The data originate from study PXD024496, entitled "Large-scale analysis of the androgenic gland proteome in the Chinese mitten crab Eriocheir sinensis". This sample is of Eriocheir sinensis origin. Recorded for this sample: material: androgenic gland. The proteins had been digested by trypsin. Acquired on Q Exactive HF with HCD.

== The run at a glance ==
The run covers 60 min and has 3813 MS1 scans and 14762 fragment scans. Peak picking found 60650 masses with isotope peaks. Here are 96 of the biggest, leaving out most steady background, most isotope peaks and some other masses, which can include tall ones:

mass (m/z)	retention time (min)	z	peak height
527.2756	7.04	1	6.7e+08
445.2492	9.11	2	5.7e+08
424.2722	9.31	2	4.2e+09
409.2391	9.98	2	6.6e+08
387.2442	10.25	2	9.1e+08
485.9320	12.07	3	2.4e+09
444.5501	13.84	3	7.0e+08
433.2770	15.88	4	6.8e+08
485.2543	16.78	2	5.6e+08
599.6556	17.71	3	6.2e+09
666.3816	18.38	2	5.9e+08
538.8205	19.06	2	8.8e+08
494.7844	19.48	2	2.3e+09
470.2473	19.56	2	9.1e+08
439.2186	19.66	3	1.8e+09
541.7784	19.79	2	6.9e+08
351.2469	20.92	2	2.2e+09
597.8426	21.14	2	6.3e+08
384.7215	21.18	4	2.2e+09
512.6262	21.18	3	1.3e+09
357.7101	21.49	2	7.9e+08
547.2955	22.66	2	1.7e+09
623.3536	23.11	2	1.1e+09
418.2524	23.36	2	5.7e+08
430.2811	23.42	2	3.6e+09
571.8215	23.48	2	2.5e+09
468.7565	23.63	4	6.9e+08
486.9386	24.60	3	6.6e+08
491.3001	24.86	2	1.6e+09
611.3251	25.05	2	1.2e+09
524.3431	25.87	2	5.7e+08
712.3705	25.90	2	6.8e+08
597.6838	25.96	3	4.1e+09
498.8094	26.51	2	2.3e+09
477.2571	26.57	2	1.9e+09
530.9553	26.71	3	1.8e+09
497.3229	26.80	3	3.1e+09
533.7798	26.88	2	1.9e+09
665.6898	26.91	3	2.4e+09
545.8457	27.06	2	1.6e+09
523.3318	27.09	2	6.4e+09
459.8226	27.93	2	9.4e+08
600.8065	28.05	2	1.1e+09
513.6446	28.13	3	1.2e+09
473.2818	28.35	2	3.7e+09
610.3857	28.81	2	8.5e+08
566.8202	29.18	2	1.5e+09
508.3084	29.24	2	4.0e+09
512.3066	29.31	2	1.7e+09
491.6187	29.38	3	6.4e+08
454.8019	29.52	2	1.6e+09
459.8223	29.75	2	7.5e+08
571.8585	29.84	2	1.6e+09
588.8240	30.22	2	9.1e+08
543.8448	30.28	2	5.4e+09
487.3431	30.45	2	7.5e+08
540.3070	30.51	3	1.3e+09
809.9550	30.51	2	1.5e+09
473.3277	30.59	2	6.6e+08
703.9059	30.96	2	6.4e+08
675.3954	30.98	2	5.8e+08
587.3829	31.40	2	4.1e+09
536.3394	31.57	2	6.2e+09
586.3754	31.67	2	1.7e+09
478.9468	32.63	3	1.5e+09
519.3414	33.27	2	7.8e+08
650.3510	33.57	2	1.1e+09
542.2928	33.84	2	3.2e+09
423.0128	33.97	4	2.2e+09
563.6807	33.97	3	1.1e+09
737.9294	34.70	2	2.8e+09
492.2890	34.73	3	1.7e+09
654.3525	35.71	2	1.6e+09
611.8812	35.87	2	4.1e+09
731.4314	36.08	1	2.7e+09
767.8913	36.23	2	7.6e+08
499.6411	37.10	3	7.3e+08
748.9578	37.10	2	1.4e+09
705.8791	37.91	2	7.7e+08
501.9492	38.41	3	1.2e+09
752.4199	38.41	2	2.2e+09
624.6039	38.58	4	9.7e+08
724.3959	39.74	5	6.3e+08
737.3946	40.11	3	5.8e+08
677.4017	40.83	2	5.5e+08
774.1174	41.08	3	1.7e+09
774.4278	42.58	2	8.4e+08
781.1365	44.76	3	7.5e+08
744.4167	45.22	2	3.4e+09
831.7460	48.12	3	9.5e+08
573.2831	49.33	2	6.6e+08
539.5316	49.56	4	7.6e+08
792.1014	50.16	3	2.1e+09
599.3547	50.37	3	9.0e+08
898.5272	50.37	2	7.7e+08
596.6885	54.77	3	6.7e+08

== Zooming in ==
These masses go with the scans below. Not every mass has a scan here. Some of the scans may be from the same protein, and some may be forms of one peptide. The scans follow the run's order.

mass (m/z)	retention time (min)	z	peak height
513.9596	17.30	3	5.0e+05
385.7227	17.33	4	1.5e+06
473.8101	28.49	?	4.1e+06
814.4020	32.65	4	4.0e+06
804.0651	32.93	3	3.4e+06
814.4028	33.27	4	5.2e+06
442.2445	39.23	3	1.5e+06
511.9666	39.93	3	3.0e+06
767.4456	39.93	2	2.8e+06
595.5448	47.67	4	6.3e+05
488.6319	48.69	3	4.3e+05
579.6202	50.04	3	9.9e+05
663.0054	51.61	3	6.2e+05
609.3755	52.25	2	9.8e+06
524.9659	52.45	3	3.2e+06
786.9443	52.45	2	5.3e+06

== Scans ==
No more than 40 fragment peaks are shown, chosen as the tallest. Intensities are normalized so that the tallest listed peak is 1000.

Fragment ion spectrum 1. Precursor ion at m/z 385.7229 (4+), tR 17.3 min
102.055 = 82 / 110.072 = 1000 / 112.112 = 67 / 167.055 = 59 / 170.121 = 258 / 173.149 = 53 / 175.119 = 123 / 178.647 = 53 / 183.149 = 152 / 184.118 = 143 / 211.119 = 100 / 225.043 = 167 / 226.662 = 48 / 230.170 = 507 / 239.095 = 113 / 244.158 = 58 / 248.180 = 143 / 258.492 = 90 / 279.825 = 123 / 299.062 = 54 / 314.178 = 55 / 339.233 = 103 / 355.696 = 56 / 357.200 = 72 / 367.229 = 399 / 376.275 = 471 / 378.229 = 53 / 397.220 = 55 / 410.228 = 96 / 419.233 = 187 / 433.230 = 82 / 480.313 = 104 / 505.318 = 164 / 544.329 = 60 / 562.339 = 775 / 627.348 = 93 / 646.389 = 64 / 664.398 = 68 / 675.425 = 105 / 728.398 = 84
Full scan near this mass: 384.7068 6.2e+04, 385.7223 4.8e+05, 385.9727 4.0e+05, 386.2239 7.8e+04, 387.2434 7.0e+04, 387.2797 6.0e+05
Marked peaks:
E immonium 102.055
H immonium 110.072
b1(2+) 184.118
intact tag 230.170
y2-18(2+) 244.158
b3(2+) 314.178
a1 339.233
b4-18(2+) 355.696
b1 367.229
y1 376.275
b5(2+) 433.230
b2 480.313
y2 505.318
y3-18 544.329
y3 562.339
b3 627.348
b4-64 664.398
y4 675.425
b4 728.398
Call: [+229.1629]-HLM[+15.9949]THLGEK[+229.1629] 99%

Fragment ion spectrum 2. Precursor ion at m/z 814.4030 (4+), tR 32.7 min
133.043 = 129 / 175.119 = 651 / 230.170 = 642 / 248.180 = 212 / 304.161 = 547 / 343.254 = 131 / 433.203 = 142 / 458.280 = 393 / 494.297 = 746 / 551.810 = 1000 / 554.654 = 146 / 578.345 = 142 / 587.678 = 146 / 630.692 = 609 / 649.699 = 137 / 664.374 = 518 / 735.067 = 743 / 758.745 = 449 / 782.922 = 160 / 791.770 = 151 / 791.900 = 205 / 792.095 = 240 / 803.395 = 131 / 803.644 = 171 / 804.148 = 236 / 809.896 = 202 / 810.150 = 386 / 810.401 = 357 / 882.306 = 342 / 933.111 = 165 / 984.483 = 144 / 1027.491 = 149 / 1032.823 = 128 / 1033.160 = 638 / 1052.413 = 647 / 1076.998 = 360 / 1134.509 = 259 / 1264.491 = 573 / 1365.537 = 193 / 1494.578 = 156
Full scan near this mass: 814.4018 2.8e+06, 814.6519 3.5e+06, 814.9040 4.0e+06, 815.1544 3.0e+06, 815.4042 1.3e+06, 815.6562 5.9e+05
Marked peaks:
C(cam) immonium 133.043
y1 175.119
intact tag 230.170
y2 304.161
b1 343.254
y3 433.203
b2 458.280
b5(2+) 494.297
b6(2+) 551.810
b9(3+) 554.654
b10(3+) 587.678
b11(3+) 630.692
b12(3+) 664.374
b14(3+) 735.067
b15(3+) 758.745
b16(3+) 791.770
p-18(4+) 809.896
p-17(4+) 810.150
p-17(4+) 13C 810.401
y6 882.306
y20(3+) 933.111
b20(3+) 984.483
b21(3+) 1027.491
y8 1052.413
y16(2+) 1076.998
y17(2+) 1134.509
y10 1264.491
y11 1365.537
y12 1494.578
Call: [+229.1629]-LN[+0.9840]K[+229.1629]GDDMAK[+229.1629]VETPDAVC[+57.0215]C[+57.0215]EEER 99%

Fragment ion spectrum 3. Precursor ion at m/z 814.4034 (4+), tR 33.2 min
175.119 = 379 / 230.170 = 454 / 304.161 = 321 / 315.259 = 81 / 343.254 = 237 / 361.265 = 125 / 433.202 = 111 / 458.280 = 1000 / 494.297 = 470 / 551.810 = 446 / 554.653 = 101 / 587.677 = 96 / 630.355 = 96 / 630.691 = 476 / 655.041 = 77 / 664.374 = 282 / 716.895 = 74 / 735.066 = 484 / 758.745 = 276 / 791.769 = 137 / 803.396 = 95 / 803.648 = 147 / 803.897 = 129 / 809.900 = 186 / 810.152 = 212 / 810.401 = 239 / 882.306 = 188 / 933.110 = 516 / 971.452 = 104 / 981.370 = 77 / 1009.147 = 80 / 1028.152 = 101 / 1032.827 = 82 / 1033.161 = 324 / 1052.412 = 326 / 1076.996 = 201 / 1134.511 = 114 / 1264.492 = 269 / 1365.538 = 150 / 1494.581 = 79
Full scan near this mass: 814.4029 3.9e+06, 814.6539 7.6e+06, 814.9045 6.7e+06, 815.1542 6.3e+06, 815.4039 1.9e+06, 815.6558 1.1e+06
The same precursor as scan 2. The peaks in common include scan 2's y6, y8, y10, y11, y12, y16(2+), y17(2+) and y20(3+).
Marked peaks:
y1 175.119
intact tag 230.170
y2 304.161
a1 315.259
b1 343.254
y3 433.202
b2 458.280
b5(2+) 494.297
b6(2+) 551.810
b9(3+) 554.653
b10(3+) 587.677
b11(3+) 630.691
b12(3+) 664.374
b14(3+) 735.066
b15(3+) 758.745
b16(3+) 791.769
p-18(4+) 809.900
p-17(4+) 810.152
p-17(4+) 13C 810.401
y6 882.306
y20(3+) 933.110
y21(3+) 971.452
y7 981.370
y8 1052.412
y16(2+) 1076.996
y17(2+) 1134.511
y10 1264.492
y11 1365.538
y12 1494.581
Call: [+229.1629]-LN[+0.9840]K[+229.1629]GDDMAK[+229.1629]VETPDAVC[+57.0215]C[+57.0215]EEER 99%

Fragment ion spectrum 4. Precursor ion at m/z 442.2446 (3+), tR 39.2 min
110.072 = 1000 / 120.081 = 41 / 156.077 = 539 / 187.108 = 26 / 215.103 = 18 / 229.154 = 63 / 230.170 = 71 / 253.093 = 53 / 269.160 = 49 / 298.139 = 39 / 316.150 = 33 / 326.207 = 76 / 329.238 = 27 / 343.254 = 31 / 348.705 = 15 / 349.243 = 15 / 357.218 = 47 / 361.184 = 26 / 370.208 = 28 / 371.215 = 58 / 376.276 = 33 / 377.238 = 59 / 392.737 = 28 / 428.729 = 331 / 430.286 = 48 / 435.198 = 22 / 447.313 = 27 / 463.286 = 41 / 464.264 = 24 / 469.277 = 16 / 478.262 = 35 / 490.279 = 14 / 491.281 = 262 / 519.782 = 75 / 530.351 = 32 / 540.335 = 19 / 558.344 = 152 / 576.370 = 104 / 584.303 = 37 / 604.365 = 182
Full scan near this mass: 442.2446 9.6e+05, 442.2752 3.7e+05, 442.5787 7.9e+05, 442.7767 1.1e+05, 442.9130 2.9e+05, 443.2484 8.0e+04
Marked peaks:
H immonium 110.072
F immonium 120.081
y1 156.077
internal DV-28 187.108
internal DV 215.103
intact tag 230.170
internal HD 253.093
y2 269.160
internal DVT-18 298.139
internal DVT 316.150
a1 349.243
y6(2+) 361.184
y3 370.208
b4(2+) 371.215
b1 377.238
b5(2+) 428.729
a2 463.286
y4 469.277
b6(2+) 478.262
b2 491.281
b7-18(2+) 519.782
a3 576.370
y5 584.303
b3 604.365
Call: [+229.1629]-FNLHDVTLH 99%

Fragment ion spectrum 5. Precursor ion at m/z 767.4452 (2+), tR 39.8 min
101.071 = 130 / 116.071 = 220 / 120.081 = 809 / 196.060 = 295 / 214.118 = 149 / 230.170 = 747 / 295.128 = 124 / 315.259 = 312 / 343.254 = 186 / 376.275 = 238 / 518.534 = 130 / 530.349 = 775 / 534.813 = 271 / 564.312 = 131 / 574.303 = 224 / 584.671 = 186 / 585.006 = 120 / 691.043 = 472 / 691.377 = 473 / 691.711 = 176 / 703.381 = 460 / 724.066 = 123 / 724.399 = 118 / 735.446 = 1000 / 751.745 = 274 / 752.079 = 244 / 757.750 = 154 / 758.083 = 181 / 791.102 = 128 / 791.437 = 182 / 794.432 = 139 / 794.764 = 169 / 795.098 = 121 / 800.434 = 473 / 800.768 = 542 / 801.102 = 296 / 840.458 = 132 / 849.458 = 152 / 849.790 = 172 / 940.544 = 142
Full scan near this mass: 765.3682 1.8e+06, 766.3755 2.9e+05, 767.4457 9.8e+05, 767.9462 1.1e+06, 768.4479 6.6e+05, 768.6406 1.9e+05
Marked peaks:
F immonium 120.081
intact tag 230.170
a1 315.259
b1 343.254
y1 376.275
y3 530.349
p-64(2+) 735.446
b7-64 940.544
Call: [+229.1629]-IM[+15.9949]GPNFVPGK[+229.1629] 90%

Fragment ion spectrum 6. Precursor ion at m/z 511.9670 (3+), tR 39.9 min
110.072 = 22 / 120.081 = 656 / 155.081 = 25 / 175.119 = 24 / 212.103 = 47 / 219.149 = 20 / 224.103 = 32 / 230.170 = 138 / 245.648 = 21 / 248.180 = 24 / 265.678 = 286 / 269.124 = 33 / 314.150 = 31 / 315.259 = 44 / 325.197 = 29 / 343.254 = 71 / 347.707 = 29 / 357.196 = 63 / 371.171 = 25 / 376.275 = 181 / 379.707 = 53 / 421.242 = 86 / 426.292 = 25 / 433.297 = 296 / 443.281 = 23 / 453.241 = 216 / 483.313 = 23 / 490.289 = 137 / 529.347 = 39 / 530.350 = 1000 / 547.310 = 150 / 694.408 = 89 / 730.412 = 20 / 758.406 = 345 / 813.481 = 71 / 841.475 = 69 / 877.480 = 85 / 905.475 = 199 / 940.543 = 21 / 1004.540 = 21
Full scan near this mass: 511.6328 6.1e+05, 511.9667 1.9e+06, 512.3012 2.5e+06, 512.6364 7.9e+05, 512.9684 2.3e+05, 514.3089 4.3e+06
The same neutral mass as scan 5, at another charge and at about the same time. The peaks in common include that scan's b1, y1 and y3.
Marked peaks:
F immonium 120.081
internal GP 155.081
internal PN 212.103
intact tag 230.170
y3(2+) 265.678
internal GPN 269.124
a1 315.259
b1 343.254
y1 376.275
b2-64 426.292
y2 433.297
b3-64 483.313
b2 490.289
y3 530.350
b3 547.310
b5-64 694.408
a5 730.412
b5 758.406
b6-64 841.475
a6 877.480
b6 905.475
b7-64 940.543
b7 1004.540
Call: [+229.1629]-IM[+15.9949]GPNFVPGK[+229.1629] 99%

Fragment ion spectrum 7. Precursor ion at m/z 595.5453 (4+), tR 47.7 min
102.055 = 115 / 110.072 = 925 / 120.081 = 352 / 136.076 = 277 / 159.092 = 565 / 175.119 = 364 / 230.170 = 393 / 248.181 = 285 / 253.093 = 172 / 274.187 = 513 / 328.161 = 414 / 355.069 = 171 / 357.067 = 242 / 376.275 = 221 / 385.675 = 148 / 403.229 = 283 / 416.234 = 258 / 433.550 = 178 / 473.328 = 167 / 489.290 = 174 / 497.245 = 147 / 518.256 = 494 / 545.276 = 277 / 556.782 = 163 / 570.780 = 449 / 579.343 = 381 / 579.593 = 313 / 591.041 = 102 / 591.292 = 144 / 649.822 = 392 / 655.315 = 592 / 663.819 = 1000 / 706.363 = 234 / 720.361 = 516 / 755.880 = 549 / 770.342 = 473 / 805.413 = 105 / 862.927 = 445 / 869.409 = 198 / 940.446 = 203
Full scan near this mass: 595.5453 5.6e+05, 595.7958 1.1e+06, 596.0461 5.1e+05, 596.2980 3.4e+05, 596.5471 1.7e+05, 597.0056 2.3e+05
Marked peaks:
E immonium 102.055
H immonium 110.072
F immonium 120.081
Y immonium 136.076
W immonium 159.092
y1 175.119
intact tag 230.170
internal DH 253.093
y2 274.187
y5(2+) 328.161
y6(2+) 385.675
y3 403.229
b2 416.234
b6(2+) 497.245
y4 518.256
b3 545.276
b7(2+) 570.780
p-18(4+) 591.041
p-17(4+) 591.292
y5 655.315
b8(2+) 663.819
b9(2+) 720.361
b10(2+) 755.880
y6 770.342
b11(2+) 805.413
b12(2+) 862.927
y7 869.409
y8 940.446
Call: [+229.1629]-ADEYREFWIAVDHDEVR 99%

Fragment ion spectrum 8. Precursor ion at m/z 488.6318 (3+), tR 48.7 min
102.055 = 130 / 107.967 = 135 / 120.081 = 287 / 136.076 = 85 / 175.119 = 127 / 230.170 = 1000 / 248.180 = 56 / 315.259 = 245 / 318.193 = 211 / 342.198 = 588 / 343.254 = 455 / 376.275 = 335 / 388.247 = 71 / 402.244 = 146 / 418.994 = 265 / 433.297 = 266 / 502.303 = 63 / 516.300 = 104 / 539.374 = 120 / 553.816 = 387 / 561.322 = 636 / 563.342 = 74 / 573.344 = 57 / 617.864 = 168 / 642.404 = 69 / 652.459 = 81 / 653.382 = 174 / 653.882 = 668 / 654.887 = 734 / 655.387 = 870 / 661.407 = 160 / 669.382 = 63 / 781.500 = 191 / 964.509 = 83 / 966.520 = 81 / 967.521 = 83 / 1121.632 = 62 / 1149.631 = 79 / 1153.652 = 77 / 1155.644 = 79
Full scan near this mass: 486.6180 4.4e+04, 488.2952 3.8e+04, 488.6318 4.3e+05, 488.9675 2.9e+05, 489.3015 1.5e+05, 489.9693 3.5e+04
Marked peaks:
E immonium 102.055
intact tag 230.170
a1 315.259
y4(2+) 342.198
b1 343.254
y1 376.275
y2 433.297
b3 539.374
y8(2+) 561.322
b4 652.459
b5 781.500
y8 1121.632
Call: [+229.1629]-LPVLEVEGK[+229.1629] with a sodium ion in place of a proton (+21.982 Da) (unlocalised) 90%

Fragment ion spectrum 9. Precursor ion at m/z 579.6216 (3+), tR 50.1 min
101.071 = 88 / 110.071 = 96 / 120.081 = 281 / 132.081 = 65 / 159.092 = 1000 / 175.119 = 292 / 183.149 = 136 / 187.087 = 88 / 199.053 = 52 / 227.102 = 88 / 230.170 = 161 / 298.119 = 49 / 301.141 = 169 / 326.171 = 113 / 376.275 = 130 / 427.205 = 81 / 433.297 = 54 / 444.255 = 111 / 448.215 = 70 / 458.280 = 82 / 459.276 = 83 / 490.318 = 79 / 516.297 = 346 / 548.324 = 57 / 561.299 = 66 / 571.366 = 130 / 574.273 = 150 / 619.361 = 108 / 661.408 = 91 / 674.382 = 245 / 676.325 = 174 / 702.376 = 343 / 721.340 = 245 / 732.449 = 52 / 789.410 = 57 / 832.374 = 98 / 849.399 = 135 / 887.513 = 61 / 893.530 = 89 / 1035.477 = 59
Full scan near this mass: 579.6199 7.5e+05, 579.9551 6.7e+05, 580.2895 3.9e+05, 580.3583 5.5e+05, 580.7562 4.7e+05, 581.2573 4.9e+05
Marked peaks:
Q immonium 101.071
H immonium 110.071
F immonium 120.081
W immonium 159.092
y1 175.119
intact tag 230.170
y3 427.205
b3 459.276
b4 516.297
y4 574.273
a5 674.382
b5 702.376
y5 721.340
y6-17 832.374
y6 849.399
y7 1035.477
Call: [+229.1629]-GATGWWQFFHDR 99%

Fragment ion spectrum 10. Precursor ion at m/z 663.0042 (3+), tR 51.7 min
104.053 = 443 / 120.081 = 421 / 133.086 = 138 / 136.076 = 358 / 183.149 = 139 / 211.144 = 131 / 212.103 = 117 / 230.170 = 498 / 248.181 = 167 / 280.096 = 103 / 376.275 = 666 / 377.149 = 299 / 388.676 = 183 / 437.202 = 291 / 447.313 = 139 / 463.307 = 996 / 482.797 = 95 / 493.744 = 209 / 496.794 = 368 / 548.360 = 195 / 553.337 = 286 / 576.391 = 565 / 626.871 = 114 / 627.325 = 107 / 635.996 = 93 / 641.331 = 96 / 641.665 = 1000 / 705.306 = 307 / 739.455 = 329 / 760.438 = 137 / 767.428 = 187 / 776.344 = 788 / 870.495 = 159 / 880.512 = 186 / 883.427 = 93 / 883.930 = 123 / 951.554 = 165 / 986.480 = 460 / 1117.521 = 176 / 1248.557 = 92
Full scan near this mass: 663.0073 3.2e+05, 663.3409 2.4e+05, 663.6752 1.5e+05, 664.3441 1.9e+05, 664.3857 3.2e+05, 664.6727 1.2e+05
Marked peaks:
M immonium 104.053
Y immonium 136.076
internal PL-28 183.149
internal PL 211.144
intact tag 230.170
y1 376.275
y2 463.307
y3 576.391
b4 705.306
y4 739.455
b5 776.344
y5 870.495
b7 986.480
b8 1117.521
b9 1248.557
Call: [+229.1629]-C[+57.0215]DAEAPLMMYISK[+229.1629] 99%

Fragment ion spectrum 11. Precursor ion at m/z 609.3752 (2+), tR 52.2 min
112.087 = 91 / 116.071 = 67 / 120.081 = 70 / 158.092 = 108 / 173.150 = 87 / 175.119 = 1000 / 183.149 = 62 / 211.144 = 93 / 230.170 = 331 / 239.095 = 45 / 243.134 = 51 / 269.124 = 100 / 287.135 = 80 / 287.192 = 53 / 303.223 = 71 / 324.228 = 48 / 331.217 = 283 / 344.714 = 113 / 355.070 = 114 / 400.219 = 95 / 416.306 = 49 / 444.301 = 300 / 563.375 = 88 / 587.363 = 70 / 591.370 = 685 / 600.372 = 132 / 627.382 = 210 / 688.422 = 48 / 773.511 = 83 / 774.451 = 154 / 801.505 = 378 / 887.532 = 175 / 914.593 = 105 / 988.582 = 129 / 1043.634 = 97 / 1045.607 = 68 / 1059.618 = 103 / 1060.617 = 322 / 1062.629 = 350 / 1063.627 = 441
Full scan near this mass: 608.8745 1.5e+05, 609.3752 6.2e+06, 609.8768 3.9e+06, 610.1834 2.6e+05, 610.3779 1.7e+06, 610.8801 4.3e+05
Marked peaks:
R-17 immonium 112.087
F immonium 120.081
y1-17 158.092
y1 175.119
internal PL-28 183.149
internal PL 211.144
intact tag 230.170
internal LE 243.134
y2-17 287.135
a1 303.223
internal PLL 324.228
b1 331.217
y3-17 400.219
a2 416.306
b2 444.301
a3 563.375
b3 591.370
p-18(2+) 600.372
y5 627.382
b4 688.422
a5 773.511
y6 774.451
b5 801.505
y7 887.532
b6 914.593
b7 1043.634
Call: [+229.1629]-TLFPLLER 99%

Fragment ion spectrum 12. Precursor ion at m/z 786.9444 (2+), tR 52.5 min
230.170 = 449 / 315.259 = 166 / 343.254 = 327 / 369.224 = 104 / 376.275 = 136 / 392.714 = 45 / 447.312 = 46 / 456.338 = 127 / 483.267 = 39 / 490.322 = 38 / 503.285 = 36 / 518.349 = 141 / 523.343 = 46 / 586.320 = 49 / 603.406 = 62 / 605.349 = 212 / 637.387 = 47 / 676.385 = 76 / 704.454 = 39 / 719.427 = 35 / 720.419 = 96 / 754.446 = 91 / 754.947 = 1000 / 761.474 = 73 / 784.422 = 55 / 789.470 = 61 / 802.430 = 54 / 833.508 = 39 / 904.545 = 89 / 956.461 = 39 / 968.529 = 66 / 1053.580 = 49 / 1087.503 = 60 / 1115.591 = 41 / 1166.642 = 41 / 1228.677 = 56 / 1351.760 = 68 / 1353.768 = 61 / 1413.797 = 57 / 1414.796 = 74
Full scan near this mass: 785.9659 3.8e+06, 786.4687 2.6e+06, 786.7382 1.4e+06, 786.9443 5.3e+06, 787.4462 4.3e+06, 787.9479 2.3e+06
Marked peaks:
intact tag 230.170
a1 315.259
b1 343.254
y1 376.275
y4(2+) 392.714
b2 490.322
y2 523.343
b3 605.349
y3 637.387
b4 676.385
y4-64 720.419
p-64(2+) 754.947
a5 761.474
y4 784.422
b5 789.470
y5-64 833.508
y6-64 904.545
y8-64 1166.642
Call: [+229.1629]-LFDAIM[+15.9949]NFK[+229.1629] 99%

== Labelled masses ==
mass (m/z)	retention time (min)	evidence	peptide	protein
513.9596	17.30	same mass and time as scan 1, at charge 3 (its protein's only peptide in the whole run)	[+229.1629]-HLM[+15.9949]THLGEK[+229.1629]	Myosin essential light chain (I6LKT3) (rests on one peptide)
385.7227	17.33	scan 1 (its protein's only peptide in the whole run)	[+229.1629]-HLM[+15.9949]THLGEK[+229.1629]	Myosin essential light chain (I6LKT3) (rests on one peptide)
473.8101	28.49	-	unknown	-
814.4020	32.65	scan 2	[+229.1629]-LN[+0.9840]K[+229.1629]GDDMAK[+229.1629]VETPDAVC[+57.0215]C[+57.0215]EEER	FAMeT
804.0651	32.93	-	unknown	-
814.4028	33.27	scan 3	[+229.1629]-LN[+0.9840]K[+229.1629]GDDMAK[+229.1629]VETPDAVC[+57.0215]C[+57.0215]EEER	FAMeT
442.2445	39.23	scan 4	[+229.1629]-FNLHDVTLH	EF2
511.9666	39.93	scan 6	[+229.1629]-IM[+15.9949]GPNFVPGK[+229.1629]	EF2
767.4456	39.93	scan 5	[+229.1629]-IM[+15.9949]GPNFVPGK[+229.1629]	EF2
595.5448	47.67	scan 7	[+229.1629]-ADEYREFWIAVDHDEVR	FAMeT
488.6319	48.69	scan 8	[+229.1629]-LPVLEVEGK[+229.1629] with a sodium ion in place of a proton (+21.982 Da) (unlocalised)	PGDS
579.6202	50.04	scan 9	[+229.1629]-GATGWWQFFHDR	FAMeT
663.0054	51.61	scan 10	[+229.1629]-C[+57.0215]DAEAPLMMYISK[+229.1629]	EF2
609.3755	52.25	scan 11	[+229.1629]-TLFPLLER	PGDS
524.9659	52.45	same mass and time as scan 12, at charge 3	[+229.1629]-LFDAIM[+15.9949]NFK[+229.1629]	EF2
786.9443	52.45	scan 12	[+229.1629]-LFDAIM[+15.9949]NFK[+229.1629]	EF2

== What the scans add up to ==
- Scans 2, 3, 7 and 9: 3 peptides of Farnesoic acid O-methyltransferase (FAMeT, D0ENM5, Eriocheir sinensis). These scans cover residues 85-101, 132-143 and 204-225 of its 276 residues.
- Scans 4, 5, 6, 10 and 12: 4 peptides of Elongation factor 2 (EF2, I0CF14, Eriocheir sinensis). These scans cover residues 286-294, 374-386, 415-424 and 688-696 of its 846 residues.
- Scans 8 and 11: 2 peptides of glutathione transferase (PGDS, I6LWU2, Eriocheir sinensis). These scans cover residues 51-59 and 128-135 of its 204 residues.